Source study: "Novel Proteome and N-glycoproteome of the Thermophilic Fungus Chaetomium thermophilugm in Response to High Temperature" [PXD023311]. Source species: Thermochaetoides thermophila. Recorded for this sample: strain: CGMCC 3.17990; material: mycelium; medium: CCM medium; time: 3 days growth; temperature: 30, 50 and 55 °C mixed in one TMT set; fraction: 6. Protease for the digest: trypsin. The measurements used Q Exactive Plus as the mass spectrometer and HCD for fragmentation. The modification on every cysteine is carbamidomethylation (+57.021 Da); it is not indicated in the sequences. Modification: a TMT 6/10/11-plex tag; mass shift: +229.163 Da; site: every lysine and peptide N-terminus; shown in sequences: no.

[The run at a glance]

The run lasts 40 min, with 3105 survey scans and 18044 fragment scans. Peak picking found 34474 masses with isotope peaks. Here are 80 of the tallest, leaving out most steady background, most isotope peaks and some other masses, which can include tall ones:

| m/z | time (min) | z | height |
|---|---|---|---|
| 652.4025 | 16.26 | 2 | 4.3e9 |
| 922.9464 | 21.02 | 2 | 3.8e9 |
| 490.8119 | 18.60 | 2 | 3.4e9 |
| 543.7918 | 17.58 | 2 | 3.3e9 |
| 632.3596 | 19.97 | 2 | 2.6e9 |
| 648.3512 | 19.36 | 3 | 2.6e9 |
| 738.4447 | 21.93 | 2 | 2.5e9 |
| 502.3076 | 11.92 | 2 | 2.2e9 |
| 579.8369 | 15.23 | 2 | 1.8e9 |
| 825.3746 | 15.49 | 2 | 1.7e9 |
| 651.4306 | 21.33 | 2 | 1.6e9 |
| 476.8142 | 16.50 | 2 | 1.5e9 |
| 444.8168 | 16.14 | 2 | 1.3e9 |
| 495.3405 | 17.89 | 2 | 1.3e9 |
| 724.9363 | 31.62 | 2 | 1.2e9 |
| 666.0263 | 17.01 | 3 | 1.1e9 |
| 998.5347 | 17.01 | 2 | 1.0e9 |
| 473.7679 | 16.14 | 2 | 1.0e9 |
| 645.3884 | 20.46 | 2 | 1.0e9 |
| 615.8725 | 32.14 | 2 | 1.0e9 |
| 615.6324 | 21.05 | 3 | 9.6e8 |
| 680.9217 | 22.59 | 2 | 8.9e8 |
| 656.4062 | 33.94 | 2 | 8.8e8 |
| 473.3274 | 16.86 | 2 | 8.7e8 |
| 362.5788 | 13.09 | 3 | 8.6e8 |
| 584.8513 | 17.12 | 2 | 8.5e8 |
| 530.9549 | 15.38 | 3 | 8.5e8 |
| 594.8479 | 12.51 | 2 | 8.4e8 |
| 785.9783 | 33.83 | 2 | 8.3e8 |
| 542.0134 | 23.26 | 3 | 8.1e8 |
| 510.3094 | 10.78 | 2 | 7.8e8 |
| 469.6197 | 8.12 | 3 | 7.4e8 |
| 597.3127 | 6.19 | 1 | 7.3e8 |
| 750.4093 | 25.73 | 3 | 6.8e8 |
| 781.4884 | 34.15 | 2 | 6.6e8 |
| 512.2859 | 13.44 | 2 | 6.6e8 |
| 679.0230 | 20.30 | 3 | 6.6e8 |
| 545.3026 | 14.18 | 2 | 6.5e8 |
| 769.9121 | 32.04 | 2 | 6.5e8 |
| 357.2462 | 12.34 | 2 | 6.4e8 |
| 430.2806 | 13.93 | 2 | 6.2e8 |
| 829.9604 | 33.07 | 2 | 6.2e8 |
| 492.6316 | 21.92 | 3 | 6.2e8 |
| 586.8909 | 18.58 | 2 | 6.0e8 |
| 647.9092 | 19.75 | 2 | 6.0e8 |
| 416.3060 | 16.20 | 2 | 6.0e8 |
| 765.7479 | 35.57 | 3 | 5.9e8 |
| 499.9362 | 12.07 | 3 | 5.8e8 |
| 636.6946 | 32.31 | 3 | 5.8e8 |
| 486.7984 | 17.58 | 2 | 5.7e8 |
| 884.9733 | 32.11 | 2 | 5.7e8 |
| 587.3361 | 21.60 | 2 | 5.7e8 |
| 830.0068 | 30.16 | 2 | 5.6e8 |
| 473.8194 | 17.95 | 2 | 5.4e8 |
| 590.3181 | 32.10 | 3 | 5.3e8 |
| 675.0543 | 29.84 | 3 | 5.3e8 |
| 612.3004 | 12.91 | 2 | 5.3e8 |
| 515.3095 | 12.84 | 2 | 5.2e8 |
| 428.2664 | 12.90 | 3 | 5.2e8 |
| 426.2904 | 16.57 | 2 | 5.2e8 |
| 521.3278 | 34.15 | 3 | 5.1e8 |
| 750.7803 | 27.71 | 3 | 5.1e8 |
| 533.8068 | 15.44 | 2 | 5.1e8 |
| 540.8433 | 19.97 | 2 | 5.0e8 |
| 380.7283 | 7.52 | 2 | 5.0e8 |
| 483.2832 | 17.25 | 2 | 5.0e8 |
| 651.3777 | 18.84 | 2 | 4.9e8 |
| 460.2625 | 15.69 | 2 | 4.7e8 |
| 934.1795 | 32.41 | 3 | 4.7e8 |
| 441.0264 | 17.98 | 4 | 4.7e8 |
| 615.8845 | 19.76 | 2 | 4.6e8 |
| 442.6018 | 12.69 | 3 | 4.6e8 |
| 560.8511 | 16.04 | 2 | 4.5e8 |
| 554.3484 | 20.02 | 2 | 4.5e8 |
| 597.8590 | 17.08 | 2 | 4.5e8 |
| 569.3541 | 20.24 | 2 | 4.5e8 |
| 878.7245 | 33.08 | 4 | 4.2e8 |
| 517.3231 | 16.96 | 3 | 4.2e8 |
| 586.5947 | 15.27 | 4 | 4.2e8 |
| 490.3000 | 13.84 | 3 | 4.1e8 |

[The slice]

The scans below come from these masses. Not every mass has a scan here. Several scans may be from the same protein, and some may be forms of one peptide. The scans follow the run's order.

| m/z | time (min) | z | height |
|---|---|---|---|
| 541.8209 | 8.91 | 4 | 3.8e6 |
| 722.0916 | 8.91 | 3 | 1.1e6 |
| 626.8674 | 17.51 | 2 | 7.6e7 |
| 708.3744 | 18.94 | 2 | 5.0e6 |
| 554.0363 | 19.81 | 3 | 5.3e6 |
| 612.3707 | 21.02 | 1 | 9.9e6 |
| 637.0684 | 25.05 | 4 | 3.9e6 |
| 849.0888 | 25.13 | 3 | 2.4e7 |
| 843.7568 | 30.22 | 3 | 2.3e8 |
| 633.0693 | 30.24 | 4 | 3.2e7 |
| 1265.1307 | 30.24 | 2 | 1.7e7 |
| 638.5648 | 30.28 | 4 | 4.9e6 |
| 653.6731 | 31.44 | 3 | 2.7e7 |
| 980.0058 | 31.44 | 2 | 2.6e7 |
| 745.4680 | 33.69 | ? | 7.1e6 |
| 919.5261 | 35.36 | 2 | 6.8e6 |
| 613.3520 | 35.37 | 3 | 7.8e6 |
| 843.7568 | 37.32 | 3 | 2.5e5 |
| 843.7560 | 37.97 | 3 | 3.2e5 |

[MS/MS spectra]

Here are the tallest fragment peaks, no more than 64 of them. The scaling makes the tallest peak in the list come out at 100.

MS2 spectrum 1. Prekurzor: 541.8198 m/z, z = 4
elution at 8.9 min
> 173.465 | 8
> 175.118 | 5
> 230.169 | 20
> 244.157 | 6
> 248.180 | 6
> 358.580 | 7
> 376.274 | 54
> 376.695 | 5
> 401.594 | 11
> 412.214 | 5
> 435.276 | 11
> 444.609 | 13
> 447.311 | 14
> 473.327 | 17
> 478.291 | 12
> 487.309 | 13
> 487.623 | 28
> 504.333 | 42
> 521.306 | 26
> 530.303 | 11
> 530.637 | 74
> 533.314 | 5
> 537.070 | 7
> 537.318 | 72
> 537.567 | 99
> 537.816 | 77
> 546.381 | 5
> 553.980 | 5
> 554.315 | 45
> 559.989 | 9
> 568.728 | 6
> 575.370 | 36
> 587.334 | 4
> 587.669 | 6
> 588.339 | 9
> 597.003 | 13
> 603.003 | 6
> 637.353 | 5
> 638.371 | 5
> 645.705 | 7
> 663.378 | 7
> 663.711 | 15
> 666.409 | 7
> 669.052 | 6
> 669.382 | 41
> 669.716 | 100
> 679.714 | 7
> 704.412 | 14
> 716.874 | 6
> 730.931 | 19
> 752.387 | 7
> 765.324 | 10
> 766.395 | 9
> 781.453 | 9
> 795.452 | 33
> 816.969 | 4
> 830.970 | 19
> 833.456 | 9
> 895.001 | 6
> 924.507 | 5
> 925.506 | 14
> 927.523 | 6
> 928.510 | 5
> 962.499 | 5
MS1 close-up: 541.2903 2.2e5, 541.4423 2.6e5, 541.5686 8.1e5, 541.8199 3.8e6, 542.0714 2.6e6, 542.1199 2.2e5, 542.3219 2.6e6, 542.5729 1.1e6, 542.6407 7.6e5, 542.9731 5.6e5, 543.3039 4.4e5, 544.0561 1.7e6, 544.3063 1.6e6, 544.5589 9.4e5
Labelled peaks: 230.169 cleaved tag | 244.157 y2-NH3 2+ | 358.580 b3 3+ | 376.274 y1 | 401.594 b4 3+ | 444.609 b5 3+ | 487.309 y2-NH3 | 487.623 b6 3+ | 504.333 y2 | 530.637 b7 3+ | 537.318 parent-H2O 4+ | 537.567 parent-NH3 4+ | 537.816 parent-NH3 4+ isotope | 554.315 b8 3+ | 575.370 y3 | 597.003 b9 3+ | 666.409 b5 2+ | 704.412 y4 | 730.931 b6 2+ | 795.452 b7 2+ | 830.970 b8 2+ | 833.456 y5 | 895.001 b9 2+ | 962.499 y6
Peptide call: KKEEEEEAQK
Est. probability: 99%
Close rivals: none found
From: Glycosyltransferase family 32 protein (CTHT_0036390, G0S7C8, Chaetomium thermophilum)

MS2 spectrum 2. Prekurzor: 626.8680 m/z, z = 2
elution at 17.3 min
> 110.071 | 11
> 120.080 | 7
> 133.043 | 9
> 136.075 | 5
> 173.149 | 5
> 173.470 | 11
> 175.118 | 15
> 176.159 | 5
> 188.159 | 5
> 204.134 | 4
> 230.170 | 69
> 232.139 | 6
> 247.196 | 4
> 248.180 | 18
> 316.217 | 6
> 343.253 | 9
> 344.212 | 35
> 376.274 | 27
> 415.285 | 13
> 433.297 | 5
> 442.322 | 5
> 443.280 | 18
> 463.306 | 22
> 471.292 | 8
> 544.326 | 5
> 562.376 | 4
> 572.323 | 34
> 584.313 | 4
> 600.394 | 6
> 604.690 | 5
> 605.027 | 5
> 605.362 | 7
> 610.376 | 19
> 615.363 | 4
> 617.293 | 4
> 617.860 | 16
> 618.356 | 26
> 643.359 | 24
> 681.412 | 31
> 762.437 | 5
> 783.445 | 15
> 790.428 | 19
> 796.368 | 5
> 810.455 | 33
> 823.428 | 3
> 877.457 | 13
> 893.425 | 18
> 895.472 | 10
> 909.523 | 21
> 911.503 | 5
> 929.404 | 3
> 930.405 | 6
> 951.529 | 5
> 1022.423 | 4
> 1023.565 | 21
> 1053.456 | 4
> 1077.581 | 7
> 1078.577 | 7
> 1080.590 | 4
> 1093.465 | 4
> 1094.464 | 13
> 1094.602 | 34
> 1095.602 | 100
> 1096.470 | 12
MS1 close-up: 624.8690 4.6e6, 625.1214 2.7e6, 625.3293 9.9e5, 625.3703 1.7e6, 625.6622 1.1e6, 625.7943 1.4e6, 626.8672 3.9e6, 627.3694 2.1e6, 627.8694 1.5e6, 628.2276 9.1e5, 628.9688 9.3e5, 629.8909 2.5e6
Labelled peaks: 120.080 imm. F | 230.170 cleaved tag | 316.217 a1 | 344.212 b1 | 376.274 y1 | 415.285 a2 | 443.280 b2 | 463.306 y2 | 544.326 a3 | 572.323 b3 | 610.376 y3 | 615.363 a4 | 617.860 parent-H2O 2+ | 618.356 parent-NH3 2+ | 643.359 b4 | 681.412 y4 | 762.437 a5 | 790.428 b5 | 810.455 y5 | 877.457 b6 | 909.523 y6
Peptide call: NVEAFSK
Est. probability: 99%
Close rivals: none found
From: Glycosyltransferase family 32 protein (CTHT_0036390, G0S7C8, Chaetomium thermophilum)

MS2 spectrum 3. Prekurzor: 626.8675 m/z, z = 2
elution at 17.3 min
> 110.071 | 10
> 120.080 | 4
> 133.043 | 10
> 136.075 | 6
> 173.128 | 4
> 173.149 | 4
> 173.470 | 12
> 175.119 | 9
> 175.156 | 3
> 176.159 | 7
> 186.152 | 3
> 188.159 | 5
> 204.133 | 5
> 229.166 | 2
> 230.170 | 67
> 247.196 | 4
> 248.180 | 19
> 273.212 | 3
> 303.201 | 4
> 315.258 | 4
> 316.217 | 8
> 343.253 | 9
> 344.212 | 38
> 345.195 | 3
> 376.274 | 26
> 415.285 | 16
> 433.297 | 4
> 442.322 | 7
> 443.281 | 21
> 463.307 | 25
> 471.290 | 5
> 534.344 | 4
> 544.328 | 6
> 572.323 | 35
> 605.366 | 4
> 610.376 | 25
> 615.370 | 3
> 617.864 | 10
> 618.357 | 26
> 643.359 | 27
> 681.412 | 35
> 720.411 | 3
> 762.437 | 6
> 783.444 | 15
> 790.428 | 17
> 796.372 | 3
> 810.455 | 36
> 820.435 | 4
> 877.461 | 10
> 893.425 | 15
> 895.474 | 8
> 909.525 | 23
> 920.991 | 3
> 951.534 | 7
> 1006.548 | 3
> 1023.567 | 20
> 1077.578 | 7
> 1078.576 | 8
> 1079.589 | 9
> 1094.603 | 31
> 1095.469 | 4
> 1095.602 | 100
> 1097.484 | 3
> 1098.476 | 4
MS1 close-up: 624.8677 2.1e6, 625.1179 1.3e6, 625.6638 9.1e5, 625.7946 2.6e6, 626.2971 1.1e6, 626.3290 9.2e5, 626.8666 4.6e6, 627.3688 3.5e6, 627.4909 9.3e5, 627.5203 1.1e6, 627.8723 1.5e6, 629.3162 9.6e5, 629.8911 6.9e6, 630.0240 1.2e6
Same precursor as scan 2 and at about the same time. Recurring here: scan 2's b5, b6, y1, y2, y3, y4, y5 and y6.
Labelled peaks: 120.080 imm. F | 230.170 cleaved tag | 316.217 a1 | 344.212 b1 | 376.274 y1 | 415.285 a2 | 443.281 b2 | 463.307 y2 | 544.328 a3 | 572.323 b3 | 610.376 y3 | 615.370 a4 | 617.864 parent-H2O 2+ | 618.357 parent-NH3 2+ | 643.359 b4 | 681.412 y4 | 762.437 a5 | 790.428 b5 | 810.455 y5 | 877.461 b6 | 909.525 y6
Peptide call: NVEAFSK
Est. probability: 99%
Close rivals: none found
From: Glycosyltransferase family 32 protein (CTHT_0036390, G0S7C8, Chaetomium thermophilum)

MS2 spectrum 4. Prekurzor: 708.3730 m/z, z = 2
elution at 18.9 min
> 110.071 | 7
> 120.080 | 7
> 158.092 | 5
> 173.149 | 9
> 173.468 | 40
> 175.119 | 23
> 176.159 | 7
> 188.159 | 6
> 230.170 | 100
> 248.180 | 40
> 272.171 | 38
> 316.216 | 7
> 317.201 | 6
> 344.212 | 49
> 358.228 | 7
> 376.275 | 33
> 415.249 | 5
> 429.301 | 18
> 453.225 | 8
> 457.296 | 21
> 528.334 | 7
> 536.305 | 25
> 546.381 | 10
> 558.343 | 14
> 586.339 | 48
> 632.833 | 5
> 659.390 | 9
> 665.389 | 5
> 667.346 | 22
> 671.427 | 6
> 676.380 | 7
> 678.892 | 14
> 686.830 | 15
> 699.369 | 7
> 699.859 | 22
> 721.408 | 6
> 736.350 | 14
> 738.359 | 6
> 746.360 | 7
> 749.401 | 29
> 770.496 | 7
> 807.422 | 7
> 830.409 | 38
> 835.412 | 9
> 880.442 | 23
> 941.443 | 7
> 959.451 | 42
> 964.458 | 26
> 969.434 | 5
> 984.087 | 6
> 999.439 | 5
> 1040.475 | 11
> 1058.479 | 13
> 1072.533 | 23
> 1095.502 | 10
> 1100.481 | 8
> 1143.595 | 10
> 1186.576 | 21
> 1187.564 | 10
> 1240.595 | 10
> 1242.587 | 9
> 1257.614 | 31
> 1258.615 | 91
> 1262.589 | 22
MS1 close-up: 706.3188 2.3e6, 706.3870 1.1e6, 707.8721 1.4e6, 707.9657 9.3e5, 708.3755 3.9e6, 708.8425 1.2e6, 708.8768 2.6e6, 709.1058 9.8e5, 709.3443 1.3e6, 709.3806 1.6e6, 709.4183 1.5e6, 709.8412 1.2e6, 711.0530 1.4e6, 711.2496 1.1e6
Labelled peaks: 230.170 cleaved tag | 316.216 a1 | 344.212 b1 | 376.275 y1 | 429.301 a2 | 457.296 b2 | 536.305 y2 | 558.343 a3 | 586.339 b3 | 667.346 y3 | 699.369 parent-H2O 2+ | 699.859 parent-NH3 2+ | 721.408 a4 | 749.401 b4 | 830.409 y4 | 880.442 b5 | 941.443 y5-H2O | 959.451 y5 | 1040.475 b6 | 1072.533 y6
Peptide call: NIEYMCK
Est. probability: 99%
Close rivals: none found
From: Chitin synthase (CTHT_0062640, G0SE66, Chaetomium thermophilum)

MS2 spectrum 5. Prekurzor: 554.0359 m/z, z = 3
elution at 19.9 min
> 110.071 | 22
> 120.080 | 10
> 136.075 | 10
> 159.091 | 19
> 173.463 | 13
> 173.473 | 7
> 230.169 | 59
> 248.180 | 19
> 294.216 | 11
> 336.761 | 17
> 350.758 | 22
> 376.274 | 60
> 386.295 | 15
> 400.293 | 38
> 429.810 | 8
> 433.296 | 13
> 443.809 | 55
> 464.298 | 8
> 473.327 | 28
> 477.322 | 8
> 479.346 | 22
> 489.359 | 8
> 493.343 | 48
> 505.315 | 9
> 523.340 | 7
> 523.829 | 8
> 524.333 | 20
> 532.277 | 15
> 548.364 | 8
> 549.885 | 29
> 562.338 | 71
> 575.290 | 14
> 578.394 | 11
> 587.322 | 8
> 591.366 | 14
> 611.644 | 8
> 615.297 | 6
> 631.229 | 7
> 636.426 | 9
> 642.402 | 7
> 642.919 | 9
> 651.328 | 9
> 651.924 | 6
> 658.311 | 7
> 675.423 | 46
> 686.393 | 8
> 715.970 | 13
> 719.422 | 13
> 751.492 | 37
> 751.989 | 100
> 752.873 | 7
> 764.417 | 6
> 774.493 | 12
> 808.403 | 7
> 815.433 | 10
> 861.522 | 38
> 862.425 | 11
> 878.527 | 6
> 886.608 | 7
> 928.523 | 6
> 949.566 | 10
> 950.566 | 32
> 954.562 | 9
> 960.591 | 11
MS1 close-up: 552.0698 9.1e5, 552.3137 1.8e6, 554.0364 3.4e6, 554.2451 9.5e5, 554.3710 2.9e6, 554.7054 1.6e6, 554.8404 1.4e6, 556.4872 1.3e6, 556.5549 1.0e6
Labelled peaks: 230.169 cleaved tag | 294.216 b1 2+ | 350.758 b2 2+ | 376.274 y1 | 400.293 b3 2+ | 443.809 b4 2+ | 493.343 b5 2+ | 505.315 y2 | 548.364 parent-NH3 3+ | 549.885 b6 2+ | 562.338 y3 | 578.394 b7 2+ | 642.919 b8 2+ | 675.423 y4 | 774.493 y5 | 861.522 y6 | 886.608 b4 | 960.591 y7
Peptide call: KIVSVIGEK
Est. probability: 99%
Close rivals: none found
From: Putative 2 iron, 2 sulfur cluster binding protein (CTHT_0047550, G0S9X8, Chaetomium thermophilum)

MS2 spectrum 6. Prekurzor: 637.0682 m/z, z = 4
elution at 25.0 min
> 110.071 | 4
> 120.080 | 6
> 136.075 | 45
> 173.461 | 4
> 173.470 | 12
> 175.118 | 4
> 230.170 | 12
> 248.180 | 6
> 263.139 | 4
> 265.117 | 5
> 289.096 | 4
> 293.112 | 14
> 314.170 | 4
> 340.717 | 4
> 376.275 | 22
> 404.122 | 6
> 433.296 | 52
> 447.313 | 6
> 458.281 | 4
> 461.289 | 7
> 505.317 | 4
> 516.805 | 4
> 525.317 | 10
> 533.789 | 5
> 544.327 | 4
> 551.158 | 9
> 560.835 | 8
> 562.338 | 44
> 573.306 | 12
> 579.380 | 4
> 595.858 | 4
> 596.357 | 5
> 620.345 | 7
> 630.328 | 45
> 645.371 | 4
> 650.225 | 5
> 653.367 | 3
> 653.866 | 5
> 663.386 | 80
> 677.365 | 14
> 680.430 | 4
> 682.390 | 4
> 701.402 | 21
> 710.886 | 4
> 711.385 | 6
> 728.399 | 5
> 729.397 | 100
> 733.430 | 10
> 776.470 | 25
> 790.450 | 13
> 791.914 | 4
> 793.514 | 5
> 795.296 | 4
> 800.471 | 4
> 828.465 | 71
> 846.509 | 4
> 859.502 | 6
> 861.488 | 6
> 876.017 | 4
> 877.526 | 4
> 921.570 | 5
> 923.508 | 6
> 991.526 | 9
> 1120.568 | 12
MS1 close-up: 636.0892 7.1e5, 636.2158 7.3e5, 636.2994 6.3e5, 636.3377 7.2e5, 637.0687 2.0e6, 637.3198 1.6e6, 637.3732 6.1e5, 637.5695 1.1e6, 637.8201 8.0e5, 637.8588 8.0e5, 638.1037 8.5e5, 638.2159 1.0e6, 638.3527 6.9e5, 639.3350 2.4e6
Labelled peaks: 136.075 imm. Y | 230.170 cleaved tag | 263.139 int. VY | 265.117 int. YE-CO | 289.096 int. CQ | 293.112 int. YE | 376.275 y1 | 404.122 int. DCQ | 433.296 y2 | 458.281 b2 | 544.327 y3-H2O | 551.158 int. DCQM[Oxidation] | 562.338 y3 | 573.306 b3 | 630.328 b4 | 645.371 y4-H2O | 663.386 y4 | 701.402 a5 | 711.385 b5-H2O | 729.397 b5 | 776.470 y5 | 800.471 a6 | 828.465 b6 | 859.502 y6-CH4SO | 923.508 y6 | 991.526 b7 | 1120.568 b8
Peptide call: EVDGVVYEVDCQM[Oxidation]ITEGK
Est. probability: 99%
Close rivals: none found
From: Translationally-controlled tumor protein homolog (CTHT_0070020, G0SHH3, Chaetomium thermophilum)

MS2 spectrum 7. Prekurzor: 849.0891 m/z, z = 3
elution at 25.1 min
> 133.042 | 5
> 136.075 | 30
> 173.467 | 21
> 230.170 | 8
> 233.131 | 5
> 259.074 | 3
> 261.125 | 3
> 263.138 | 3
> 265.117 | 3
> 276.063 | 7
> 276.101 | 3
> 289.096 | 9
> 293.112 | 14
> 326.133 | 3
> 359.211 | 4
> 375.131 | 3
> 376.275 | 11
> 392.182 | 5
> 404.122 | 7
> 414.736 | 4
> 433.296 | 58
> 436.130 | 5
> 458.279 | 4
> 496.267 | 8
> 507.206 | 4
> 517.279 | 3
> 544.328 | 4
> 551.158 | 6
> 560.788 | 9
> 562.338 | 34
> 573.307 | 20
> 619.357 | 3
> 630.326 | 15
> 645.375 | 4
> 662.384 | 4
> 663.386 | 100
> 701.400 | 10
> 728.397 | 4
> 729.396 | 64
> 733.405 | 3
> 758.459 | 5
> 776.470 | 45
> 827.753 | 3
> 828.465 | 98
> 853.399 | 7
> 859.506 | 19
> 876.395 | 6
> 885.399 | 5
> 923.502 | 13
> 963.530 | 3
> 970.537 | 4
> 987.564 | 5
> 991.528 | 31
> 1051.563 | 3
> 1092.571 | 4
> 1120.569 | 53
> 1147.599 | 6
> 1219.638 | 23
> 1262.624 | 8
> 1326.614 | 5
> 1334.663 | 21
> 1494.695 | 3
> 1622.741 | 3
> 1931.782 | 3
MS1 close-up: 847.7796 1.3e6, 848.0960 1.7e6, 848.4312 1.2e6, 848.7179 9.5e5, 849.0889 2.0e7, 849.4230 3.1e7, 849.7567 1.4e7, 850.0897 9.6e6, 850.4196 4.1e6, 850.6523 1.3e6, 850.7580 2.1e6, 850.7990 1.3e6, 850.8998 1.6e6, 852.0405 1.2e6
Same neutral mass as scan 6, at another charge and at about the same time. The peaks in common include that scan's b7, b8, y1, y2, y3, y4, y5 and y6.
Labelled peaks: 133.042 imm. C(cam) | 136.075 imm. Y | 230.170 cleaved tag | 233.131 int. M[Oxidation]I-CO | 261.125 int. M[Oxidation]I | 263.138 int. VY | 265.117 int. YE-CO | 276.063 int. DC | 276.101 int. QM[Oxidation] | 289.096 int. CQ | 293.112 int. YE | 359.211 b1 | 375.131 int. VDC | 376.275 y1 | 392.182 int. VYE | 404.122 int. DCQ | 433.296 y2 | 436.130 int. CQM[Oxidation] | 458.279 b2 | 507.206 int. YEVD | 517.279 y7-H2O 2+ | 544.328 y3-H2O | 551.158 int. DCQM[Oxidation] | 562.338 y3 | 573.307 b3 | 630.326 b4 | 645.375 y4-H2O | 663.386 y4 | 701.400 a5 | 729.396 b5 | 758.459 y5-H2O | 776.470 y5 | 827.753 parent-CH4SO 3+ | 828.465 b6 | 859.506 y6-CH4SO | 923.502 y6 | 963.530 a7 | 987.564 y7-CH4SO | 991.528 b7 | 1051.563 y7 | 1092.571 a8 | 1120.569 b8 | 1147.599 y8-CH4SO | 1219.638 b9 | 1262.624 y9-CH4SO | 1326.614 y9 | 1334.663 b10 | 1494.695 b11 | 1622.741 b12
Peptide call: EVDGVVYEVDCQM[Oxidation]ITEGK
Est. probability: 99%
Close rivals: none found
From: Translationally-controlled tumor protein homolog (CTHT_0070020, G0SHH3, Chaetomium thermophilum)

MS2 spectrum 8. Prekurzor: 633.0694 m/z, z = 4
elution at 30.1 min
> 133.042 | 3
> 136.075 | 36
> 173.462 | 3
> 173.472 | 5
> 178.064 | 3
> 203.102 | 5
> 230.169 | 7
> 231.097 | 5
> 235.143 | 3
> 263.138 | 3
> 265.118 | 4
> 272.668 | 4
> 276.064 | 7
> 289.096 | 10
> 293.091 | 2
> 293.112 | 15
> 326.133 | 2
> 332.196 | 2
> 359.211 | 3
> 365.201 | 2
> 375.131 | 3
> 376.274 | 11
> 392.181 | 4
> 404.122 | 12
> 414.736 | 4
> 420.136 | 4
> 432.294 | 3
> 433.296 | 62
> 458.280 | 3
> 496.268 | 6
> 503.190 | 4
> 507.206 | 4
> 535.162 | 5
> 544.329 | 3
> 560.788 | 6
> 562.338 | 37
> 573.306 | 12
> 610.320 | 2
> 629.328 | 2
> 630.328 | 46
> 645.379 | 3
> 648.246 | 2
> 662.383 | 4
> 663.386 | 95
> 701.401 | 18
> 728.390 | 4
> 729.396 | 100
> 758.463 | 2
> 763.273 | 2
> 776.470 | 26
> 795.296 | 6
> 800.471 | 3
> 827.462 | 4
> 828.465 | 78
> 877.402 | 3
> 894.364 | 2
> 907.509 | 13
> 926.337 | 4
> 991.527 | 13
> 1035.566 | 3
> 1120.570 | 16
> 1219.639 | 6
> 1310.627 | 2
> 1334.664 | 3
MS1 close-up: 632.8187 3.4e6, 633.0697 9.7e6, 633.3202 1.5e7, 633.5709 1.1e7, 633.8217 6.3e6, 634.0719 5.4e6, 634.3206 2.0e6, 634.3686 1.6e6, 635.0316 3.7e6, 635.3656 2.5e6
Against scan 6, this peptide measures about 16.00 Da lighter. The peaks in common include scan 6's b6, b7, b8, y1, y2, y3, y4 and y5. Shifted by that mass: that scan's y6 to 907.509.
Labelled peaks: 133.042 imm. C(cam) | 136.075 imm. Y | 203.102 int. TE-CO | 230.169 cleaved tag | 231.097 int. TE | 235.143 int. VY-CO | 263.138 int. VY | 265.118 int. YE-CO | 272.668 y3-H2O 2+ | 276.064 int. DC | 289.096 int. CQ | 293.112 int. YE | 332.196 y4 2+ | 359.211 b1 | 375.131 int. VDC | 376.274 y1 | 392.181 int. VYE | 404.122 int. DCQ | 420.136 int. CQM | 433.296 y2 | 458.280 b2 | 503.190 int. VDCQ | 507.206 int. YEVD | 535.162 int. DCQM | 544.329 y3-H2O | 562.338 y3 | 573.306 b3 | 630.328 b4 | 645.379 y4-H2O | 663.386 y4 | 701.401 a5 | 729.396 b5 | 758.463 y5-H2O | 776.470 y5 | 800.471 a6 | 828.465 b6 | 907.509 y6 | 991.527 b7 | 1035.566 y7 | 1120.570 b8 | 1219.639 b9 | 1310.627 y9 | 1334.664 b10
Peptide call: EVDGVVYEVDCQMITEGK
Est. probability: 99%
Close rivals: none found
From: Translationally-controlled tumor protein homolog (CTHT_0070020, G0SHH3, Chaetomium thermophilum)

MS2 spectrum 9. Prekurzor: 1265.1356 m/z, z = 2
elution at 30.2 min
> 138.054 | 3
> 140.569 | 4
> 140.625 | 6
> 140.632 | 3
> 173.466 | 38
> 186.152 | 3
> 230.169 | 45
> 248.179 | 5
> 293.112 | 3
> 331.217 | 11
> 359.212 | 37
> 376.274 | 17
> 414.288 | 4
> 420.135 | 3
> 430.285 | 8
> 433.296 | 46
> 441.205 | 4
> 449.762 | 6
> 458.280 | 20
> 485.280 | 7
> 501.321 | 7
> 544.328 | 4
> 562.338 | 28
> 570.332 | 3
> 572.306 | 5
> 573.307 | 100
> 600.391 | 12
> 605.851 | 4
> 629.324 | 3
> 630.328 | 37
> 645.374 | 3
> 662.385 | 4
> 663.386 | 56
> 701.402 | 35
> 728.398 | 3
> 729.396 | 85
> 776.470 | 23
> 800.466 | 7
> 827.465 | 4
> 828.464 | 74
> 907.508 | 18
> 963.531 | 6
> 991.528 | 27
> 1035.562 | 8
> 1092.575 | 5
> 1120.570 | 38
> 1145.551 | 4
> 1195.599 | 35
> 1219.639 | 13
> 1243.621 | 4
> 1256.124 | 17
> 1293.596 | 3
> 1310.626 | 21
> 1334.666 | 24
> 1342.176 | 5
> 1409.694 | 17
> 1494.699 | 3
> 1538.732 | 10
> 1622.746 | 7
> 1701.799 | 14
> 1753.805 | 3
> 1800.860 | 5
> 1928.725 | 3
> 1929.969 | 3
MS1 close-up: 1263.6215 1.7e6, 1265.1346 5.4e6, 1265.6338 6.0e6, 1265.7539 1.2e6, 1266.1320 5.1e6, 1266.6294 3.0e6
The same neutral mass as scan 8, at another charge and at about the same time. Shared peaks include scan 8's y1, y2, y3, y4, y5, y6, y7 and y9.
Labelled peaks: 230.169 cleaved tag | 293.112 int. YE | 331.217 a1 | 359.212 b1 | 376.274 y1 | 420.135 int. CQM | 430.285 a2 | 433.296 y2 | 458.280 b2 | 544.328 y3-H2O | 562.338 y3 | 573.307 b3 | 630.328 b4 | 645.374 y4-H2O | 663.386 y4 | 701.402 a5 | 729.396 b5 | 776.470 y5 | 800.466 a6 | 828.464 b6 | 907.508 y6 | 963.531 a7 | 991.528 b7 | 1035.562 y7 | 1092.575 a8 | 1120.570 b8 | 1195.599 y8 | 1219.639 b9 | 1256.124 parent-H2O 2+ | 1293.596 y9-NH3 | 1310.626 y9 | 1334.666 b10 | 1409.694 y10 | 1494.699 b11 | 1538.732 y11 | 1622.746 b12 | 1701.799 y12 | 1753.805 b13 | 1800.860 y13
Peptide call: EVDGVVYEVDCQMITEGK
Est. probability: 99%
Close rivals: none found
From: Translationally-controlled tumor protein homolog (CTHT_0070020, G0SHH3, Chaetomium thermophilum)

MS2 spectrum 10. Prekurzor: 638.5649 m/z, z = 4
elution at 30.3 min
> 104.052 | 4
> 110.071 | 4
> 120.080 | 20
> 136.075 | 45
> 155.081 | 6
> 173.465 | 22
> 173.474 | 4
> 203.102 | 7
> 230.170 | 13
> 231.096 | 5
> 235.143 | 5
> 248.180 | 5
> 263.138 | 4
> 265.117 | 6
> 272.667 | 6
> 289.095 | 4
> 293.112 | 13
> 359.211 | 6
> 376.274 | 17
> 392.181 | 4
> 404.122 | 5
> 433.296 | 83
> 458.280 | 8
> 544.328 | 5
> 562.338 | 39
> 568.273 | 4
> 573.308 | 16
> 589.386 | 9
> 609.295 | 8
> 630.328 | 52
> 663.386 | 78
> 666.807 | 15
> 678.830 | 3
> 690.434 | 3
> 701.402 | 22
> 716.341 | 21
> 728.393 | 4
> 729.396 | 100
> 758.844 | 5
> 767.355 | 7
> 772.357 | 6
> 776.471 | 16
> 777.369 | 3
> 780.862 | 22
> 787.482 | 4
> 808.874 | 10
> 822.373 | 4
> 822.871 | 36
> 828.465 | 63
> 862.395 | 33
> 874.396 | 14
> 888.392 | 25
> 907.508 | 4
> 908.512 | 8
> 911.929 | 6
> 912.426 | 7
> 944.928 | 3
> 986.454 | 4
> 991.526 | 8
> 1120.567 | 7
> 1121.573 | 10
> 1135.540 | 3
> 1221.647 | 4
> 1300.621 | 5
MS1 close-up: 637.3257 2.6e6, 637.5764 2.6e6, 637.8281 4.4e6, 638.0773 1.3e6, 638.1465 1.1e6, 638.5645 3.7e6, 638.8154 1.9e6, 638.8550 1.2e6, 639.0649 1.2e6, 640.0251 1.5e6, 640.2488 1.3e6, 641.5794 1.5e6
Relative to scan 9, this peptide measures about 21.97 Da heavier. Recurring here: scan 9's b7, b8, y1, y2, y3, y4, y5 and y6.
Labelled peaks: 104.052 imm. M | 136.075 imm. Y | 203.102 int. TE-CO | 230.170 cleaved tag | 231.096 int. TE | 235.143 int. VY-CO | 263.138 int. VY | 265.117 int. YE-CO | 272.667 y3-H2O 2+ | 289.095 int. CQ | 293.112 int. YE | 359.211 b1 | 376.274 y1 | 392.181 int. VYE | 433.296 y2 | 458.280 b2 | 544.328 y3-H2O | 562.338 y3 | 573.308 b3 | 630.328 b4 | 663.386 y4 | 666.807 y9 2+ | 701.402 a5 | 716.341 y10 2+ | 729.396 b5 | 776.471 y5 | 780.862 y11 2+ | 828.465 b6 | 862.395 y12 2+ | 907.508 y6 | 911.929 y13 2+ | 912.426 y13 2+ isotope | 991.526 b7 | 1120.567 b8 | 1121.573 b8 isotope
Peptide call: EVDGVVYEVDCQMITEGK + a sodium ion in place of a proton (+21.982 Da) (site open)
Est. probability: 90%
Close rivals: none found
From: Translationally-controlled tumor protein homolog (CTHT_0070020, G0SHH3, Chaetomium thermophilum)

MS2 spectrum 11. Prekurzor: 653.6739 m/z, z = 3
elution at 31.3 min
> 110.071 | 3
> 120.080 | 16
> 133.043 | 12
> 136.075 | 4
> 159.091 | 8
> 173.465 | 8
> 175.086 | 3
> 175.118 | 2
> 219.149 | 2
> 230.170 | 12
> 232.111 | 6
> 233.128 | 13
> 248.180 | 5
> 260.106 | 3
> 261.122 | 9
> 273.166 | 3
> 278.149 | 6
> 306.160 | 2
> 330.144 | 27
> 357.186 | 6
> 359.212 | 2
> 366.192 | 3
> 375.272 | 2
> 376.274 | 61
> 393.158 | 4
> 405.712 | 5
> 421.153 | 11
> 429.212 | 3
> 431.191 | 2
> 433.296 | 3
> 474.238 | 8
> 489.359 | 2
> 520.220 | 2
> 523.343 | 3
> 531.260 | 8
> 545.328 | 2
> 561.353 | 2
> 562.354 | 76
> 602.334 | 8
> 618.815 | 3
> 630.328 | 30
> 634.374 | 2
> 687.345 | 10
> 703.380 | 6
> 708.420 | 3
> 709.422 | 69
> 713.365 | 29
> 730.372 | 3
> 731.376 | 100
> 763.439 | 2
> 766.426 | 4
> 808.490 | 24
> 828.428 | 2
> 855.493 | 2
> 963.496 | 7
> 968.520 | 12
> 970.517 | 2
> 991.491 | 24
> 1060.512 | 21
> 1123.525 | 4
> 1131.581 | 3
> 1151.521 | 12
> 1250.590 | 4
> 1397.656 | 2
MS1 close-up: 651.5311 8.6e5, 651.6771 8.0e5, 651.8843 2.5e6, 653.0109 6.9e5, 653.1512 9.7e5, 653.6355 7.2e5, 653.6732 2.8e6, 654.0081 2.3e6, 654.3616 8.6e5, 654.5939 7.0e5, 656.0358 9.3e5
Labelled peaks: 120.080 imm. F | 133.043 imm. C(cam) | 136.075 imm. Y | 159.091 imm. W | 230.170 cleaved tag | 232.111 int. CV-CO | 233.128 int. PY-CO | 260.106 int. CV | 261.122 int. PY | 273.166 y2-NH3 2+ | 359.212 b1 | 376.274 y1 | 421.153 int. PYC | 474.238 b2 | 520.220 int. PYCV | 531.260 b3 | 545.328 y2-NH3 | 562.354 y2 | 602.334 a4 | 630.328 b4 | 703.380 a5 | 709.422 y3 | 713.365 b5-H2O | 731.376 b5 | 808.490 y4 | 828.428 b6 | 963.496 a7 | 968.520 y5 | 991.491 b7 | 1123.525 a8 | 1131.581 y6 | 1151.521 b8 | 1250.590 b9 | 1397.656 b10
Peptide call: EDGVTPYCVFWK
Est. probability: 99%
Close rivals: none found
From: Translationally-controlled tumor protein homolog (CTHT_0070020, G0SHH3, Chaetomium thermophilum)

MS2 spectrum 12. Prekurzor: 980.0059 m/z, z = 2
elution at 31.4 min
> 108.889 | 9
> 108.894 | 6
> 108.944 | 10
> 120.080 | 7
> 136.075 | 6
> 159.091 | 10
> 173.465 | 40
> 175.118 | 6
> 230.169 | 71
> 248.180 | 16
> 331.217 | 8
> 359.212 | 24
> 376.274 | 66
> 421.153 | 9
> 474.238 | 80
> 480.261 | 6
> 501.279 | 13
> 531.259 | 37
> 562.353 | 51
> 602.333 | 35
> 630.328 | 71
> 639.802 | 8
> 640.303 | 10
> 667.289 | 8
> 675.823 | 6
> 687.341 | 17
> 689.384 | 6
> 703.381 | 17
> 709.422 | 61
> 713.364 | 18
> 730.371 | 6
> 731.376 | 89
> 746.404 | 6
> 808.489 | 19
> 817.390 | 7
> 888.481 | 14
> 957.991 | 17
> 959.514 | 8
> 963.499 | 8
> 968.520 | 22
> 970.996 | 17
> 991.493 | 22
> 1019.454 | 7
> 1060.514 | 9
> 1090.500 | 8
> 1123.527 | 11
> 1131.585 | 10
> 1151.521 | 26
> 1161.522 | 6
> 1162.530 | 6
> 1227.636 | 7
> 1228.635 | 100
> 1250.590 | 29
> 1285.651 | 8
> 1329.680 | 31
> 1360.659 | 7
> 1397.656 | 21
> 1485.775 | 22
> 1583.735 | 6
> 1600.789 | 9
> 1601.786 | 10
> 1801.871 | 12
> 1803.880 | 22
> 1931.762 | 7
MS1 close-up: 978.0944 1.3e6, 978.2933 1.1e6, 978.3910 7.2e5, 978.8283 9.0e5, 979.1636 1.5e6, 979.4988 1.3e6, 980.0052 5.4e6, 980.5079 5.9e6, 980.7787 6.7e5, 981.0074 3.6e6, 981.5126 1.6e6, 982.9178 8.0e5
The same neutral mass as scan 11, in a different charge state and at about the same time. The peaks in common include that scan's b9, b10, y1, y2, y3, y4, y5 and y6.
Labelled peaks: 120.080 imm. F | 136.075 imm. Y | 159.091 imm. W | 230.169 cleaved tag | 331.217 a1 | 359.212 b1 | 376.274 y1 | 421.153 int. PYC | 474.238 b2 | 531.259 b3 | 562.353 y2 | 602.333 a4 | 630.328 b4 | 667.289 int. PYCVF | 703.381 a5 | 709.422 y3 | 713.364 b5-H2O | 731.376 b5 | 808.489 y4 | 963.499 a7 | 968.520 y5 | 970.996 parent-H2O 2+ | 991.493 b7 | 1123.527 a8 | 1131.585 y6 | 1151.521 b8 | 1228.635 y7 | 1250.590 b9 | 1329.680 y8 | 1397.656 b10 | 1485.775 y10 | 1583.735 b11 | 1600.789 y11 | 1601.786 y11 isotope
Peptide call: EDGVTPYCVFWK
Est. probability: 99%
Close rivals: none found
From: Translationally-controlled tumor protein homolog (CTHT_0070020, G0SHH3, Chaetomium thermophilum)

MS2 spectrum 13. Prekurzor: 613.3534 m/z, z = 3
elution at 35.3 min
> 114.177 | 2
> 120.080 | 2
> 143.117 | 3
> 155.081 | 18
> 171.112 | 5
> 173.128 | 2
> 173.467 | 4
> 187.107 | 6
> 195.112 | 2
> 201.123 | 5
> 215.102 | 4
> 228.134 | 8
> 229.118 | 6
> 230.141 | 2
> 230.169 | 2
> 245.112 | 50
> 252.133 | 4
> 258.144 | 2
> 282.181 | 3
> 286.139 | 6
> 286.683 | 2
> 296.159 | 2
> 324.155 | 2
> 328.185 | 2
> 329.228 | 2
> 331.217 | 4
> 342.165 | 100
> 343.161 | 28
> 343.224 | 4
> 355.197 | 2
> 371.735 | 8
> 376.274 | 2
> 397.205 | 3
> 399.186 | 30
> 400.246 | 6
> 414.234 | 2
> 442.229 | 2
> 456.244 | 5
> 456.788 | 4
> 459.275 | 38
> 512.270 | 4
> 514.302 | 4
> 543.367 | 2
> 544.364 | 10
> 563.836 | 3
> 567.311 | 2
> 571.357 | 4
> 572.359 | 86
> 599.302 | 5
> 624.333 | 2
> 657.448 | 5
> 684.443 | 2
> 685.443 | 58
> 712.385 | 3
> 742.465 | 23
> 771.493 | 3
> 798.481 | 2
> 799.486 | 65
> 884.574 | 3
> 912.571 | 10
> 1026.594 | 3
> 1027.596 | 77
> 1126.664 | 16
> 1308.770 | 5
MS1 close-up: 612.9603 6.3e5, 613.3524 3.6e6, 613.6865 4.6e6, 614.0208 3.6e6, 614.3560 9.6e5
Labelled peaks: 143.117 int. IG-CO | 155.081 int. GP | 171.112 int. IG | 173.128 int. LS-CO | 187.107 int. DV-CO | 195.112 int. PP | 201.123 int. LS | 215.102 int. DV | 228.134 int. IGG | 229.118 int. LD | 230.169 cleaved tag | 245.112 y2 | 252.133 int. GPP | 258.144 int. SLG | 286.139 int. GLD | 324.155 y3-H2O | 328.185 int. LDV | 331.217 b1 | 342.165 y3 | 343.161 int. GGLD | 355.197 int. SLGP | 399.186 y4 | 459.275 b2 | 512.270 y5 | 544.364 a3 | 572.359 b3 | 599.302 y6 | 657.448 a4 | 685.443 b4 | 712.385 y7 | 742.465 b5 | 771.493 a6 | 799.486 b6 | 884.574 a7 | 912.571 b7 | 1027.596 b8 | 1126.664 b9 | 1308.770 b11-H2O
Peptide call: TQLIGGLDVLSLGPPE
Est. probability: 99%
Close rivals: none found
From: Putative 2 iron, 2 sulfur cluster binding protein (CTHT_0047550, G0S9X8, Chaetomium thermophilum)

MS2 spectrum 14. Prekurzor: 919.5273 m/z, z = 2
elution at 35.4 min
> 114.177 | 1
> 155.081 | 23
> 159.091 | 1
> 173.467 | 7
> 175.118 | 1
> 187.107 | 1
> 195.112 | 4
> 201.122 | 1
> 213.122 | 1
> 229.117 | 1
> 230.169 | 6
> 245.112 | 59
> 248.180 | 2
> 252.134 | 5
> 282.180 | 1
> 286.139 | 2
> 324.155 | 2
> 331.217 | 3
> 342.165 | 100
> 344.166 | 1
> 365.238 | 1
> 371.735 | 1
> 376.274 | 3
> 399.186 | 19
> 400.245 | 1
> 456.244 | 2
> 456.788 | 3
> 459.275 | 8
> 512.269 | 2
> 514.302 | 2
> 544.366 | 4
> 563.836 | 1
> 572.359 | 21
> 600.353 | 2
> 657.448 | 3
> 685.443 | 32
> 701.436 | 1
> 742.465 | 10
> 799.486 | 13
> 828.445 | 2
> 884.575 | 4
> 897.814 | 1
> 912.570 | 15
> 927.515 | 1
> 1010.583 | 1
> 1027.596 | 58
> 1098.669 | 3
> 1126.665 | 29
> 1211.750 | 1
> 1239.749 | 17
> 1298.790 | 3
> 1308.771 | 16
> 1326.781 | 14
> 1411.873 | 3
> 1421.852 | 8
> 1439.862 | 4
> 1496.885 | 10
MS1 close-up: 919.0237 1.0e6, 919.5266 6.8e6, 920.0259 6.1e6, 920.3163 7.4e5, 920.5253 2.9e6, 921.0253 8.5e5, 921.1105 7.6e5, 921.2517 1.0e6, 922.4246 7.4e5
The same neutral mass as scan 13, at another charge and at about the same time. Shared peaks include scan 13's b6, b7, b8, b9, y2, y3, y4 and y5.
Labelled peaks: 155.081 int. GP | 195.112 int. PP | 201.122 int. LS | 229.117 int. LD | 230.169 cleaved tag | 245.112 y2 | 252.134 int. GPP | 286.139 int. GLD | 324.155 y3-H2O | 331.217 b1 | 342.165 y3 | 399.186 y4 | 459.275 b2 | 512.269 y5 | 544.366 a3 | 572.359 b3 | 657.448 a4 | 685.443 b4 | 742.465 b5 | 799.486 b6 | 884.575 a7 | 912.570 b7 | 1027.596 b8 | 1098.669 a9 | 1126.665 b9 | 1211.750 a10 | 1239.749 b10 | 1298.790 a11 | 1308.771 b11-H2O | 1326.781 b11 | 1411.873 a12 | 1421.852 b12-H2O | 1439.862 b12 | 1496.885 b13
Peptide call: TQLIGGLDVLSLGPPE
Est. probability: 99%
Close rivals: none found
From: Putative 2 iron, 2 sulfur cluster binding protein (CTHT_0047550, G0S9X8, Chaetomium thermophilum)

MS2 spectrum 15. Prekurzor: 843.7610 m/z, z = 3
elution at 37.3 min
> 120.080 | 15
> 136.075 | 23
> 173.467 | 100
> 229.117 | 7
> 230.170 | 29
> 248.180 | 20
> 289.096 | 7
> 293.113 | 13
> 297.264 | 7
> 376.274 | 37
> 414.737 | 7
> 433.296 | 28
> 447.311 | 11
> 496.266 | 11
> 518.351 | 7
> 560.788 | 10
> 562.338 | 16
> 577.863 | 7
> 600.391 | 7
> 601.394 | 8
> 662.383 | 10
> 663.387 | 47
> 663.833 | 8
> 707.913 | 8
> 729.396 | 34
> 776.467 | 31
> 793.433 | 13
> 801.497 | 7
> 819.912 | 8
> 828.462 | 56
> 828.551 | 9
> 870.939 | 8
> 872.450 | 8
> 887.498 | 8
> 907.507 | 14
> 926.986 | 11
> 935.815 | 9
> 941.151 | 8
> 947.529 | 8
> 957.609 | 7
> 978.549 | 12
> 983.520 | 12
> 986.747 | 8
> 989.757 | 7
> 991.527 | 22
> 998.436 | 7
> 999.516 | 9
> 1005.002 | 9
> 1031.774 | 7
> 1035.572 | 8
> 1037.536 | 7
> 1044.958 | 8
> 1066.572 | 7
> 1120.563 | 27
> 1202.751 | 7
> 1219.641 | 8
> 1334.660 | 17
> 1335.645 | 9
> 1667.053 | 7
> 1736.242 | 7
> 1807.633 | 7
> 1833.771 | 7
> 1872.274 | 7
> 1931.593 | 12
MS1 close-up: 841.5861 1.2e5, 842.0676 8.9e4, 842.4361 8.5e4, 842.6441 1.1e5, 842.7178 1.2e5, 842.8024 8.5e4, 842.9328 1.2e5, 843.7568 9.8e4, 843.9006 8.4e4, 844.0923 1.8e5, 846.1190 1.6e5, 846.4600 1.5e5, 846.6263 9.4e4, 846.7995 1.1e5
Same neutral mass as scan 9, at another charge, but 7 min later. The peaks in common include that scan's b10, y1, y2, y3, y4, y5, y6 and y7.
Labelled peaks: 136.075 imm. Y | 229.117 int. EV | 230.170 cleaved tag | 289.096 int. CQ | 293.113 int. YE | 376.274 y1 | 433.296 y2 | 562.338 y3 | 663.387 y4 | 729.396 b5 | 776.467 y5 | 828.462 b6 | 907.507 y6 | 991.527 b7 | 1035.572 y7 | 1120.563 b8 | 1219.641 b9 | 1334.660 b10
Peptide call: EVDGVVYEVDCQMITEGK
Est. probability: 99%
Close rivals: none found
From: Translationally-controlled tumor protein homolog (CTHT_0070020, G0SHH3, Chaetomium thermophilum)

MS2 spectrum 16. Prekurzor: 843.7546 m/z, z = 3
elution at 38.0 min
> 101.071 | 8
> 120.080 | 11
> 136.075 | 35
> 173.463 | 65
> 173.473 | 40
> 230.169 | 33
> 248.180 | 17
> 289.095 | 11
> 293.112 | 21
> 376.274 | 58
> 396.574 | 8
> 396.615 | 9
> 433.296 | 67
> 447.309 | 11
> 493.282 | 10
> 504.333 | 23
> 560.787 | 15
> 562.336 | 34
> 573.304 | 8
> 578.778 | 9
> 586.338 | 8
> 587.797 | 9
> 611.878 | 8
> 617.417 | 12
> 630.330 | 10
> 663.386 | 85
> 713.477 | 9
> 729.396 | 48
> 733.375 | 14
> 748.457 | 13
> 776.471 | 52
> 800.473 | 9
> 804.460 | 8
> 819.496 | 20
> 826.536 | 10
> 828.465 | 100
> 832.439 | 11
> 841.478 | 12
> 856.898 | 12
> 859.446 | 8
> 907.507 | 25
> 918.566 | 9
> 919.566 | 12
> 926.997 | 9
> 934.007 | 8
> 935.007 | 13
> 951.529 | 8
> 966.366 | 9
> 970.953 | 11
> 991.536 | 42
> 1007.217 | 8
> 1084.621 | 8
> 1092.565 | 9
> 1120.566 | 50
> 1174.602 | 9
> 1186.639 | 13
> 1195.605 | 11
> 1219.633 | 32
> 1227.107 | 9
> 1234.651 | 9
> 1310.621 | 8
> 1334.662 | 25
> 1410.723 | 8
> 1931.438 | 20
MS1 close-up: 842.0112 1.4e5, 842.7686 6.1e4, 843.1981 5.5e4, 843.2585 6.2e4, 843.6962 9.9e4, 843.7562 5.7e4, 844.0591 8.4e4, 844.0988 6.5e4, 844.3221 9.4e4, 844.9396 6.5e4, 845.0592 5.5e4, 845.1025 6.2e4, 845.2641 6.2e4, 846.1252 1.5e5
The same neutral mass as scan 8, in a different charge state, but 8 min later. Recurring here: scan 8's b10, y1, y2, y3, y4, y5, y6 and y9.
Labelled peaks: 101.071 imm. Q | 136.075 imm. Y | 230.169 cleaved tag | 289.095 int. CQ | 293.112 int. YE | 376.274 y1 | 433.296 y2 | 562.336 y3 | 573.304 b3 | 630.330 b4 | 663.386 y4 | 729.396 b5 | 776.471 y5 | 800.473 a6 | 828.465 b6 | 907.507 y6 | 991.536 b7 | 1120.566 b8 | 1195.605 y8 | 1219.633 b9 | 1310.621 y9 | 1334.662 b10
Peptide call: EVDGVVYEVDCQMITEGK
Est. probability: 99%
Close rivals: none found
From: Translationally-controlled tumor protein homolog (CTHT_0070020, G0SHH3, Chaetomium thermophilum)

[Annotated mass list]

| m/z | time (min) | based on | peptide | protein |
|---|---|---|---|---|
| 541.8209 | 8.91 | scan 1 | KKEEEEEAQK | Glycosyltransferase family 32 protein (G0S7C8) |
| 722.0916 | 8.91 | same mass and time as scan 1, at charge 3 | KKEEEEEAQK | Glycosyltransferase family 32 protein (G0S7C8) |
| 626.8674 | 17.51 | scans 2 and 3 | NVEAFSK | Glycosyltransferase family 32 protein (G0S7C8) |
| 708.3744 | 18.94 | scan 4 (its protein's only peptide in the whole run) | NIEYMCK | Chitin synthase (G0SE66) (rests on one peptide) |
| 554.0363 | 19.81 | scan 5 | KIVSVIGEK | Putative 2 iron, 2 sulfur cluster binding protein (G0S9X8) |
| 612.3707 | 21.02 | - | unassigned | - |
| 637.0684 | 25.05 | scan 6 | EVDGVVYEVDCQM[Oxidation]ITEGK | Translationally-controlled tumor protein homolog (G0SHH3) |
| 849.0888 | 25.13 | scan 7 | EVDGVVYEVDCQM[Oxidation]ITEGK | Translationally-controlled tumor protein homolog (G0SHH3) |
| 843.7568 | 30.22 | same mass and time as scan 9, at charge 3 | EVDGVVYEVDCQMITEGK | Translationally-controlled tumor protein homolog (G0SHH3) |
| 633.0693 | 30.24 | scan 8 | EVDGVVYEVDCQMITEGK | Translationally-controlled tumor protein homolog (G0SHH3) |
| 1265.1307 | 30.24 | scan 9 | EVDGVVYEVDCQMITEGK | Translationally-controlled tumor protein homolog (G0SHH3) |
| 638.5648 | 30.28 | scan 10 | EVDGVVYEVDCQMITEGK with a sodium ion in place of a proton (+21.982 Da) (unlocalised) | Translationally-controlled tumor protein homolog (G0SHH3) |
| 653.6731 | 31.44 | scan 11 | EDGVTPYCVFWK | Translationally-controlled tumor protein homolog (G0SHH3) |
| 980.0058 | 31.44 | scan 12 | EDGVTPYCVFWK | Translationally-controlled tumor protein homolog (G0SHH3) |
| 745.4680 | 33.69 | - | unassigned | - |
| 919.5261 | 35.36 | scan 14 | TQLIGGLDVLSLGPPE | Putative 2 iron, 2 sulfur cluster binding protein (G0S9X8) |
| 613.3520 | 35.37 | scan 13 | TQLIGGLDVLSLGPPE | Putative 2 iron, 2 sulfur cluster binding protein (G0S9X8) |
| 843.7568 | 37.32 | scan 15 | EVDGVVYEVDCQMITEGK | Translationally-controlled tumor protein homolog (G0SHH3) |
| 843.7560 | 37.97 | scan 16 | EVDGVVYEVDCQMITEGK | Translationally-controlled tumor protein homolog (G0SHH3) |

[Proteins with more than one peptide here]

- Scans 1, 2 and 3: 2 peptides of Glycosyltransferase family 32 protein (CTHT_0036390, G0S7C8, Chaetomium thermophilum). These scans cover residues 371-377 and 446-455 of its 472 residues.
- Scans 5, 13 and 14: 2 peptides of Putative 2 iron, 2 sulfur cluster binding protein (CTHT_0047550, G0S9X8, Chaetomium thermophilum). These scans cover residues 259-267 and 527-542 of its 542 residues.
- Scans 6, 7, 8, 9, 10, 11, 12, 15 and 16: 2 peptides of Translationally-controlled tumor protein homolog (CTHT_0070020, G0SHH3, Chaetomium thermophilum). These scans cover residues 22-39 and 151-162 of its 170 residues.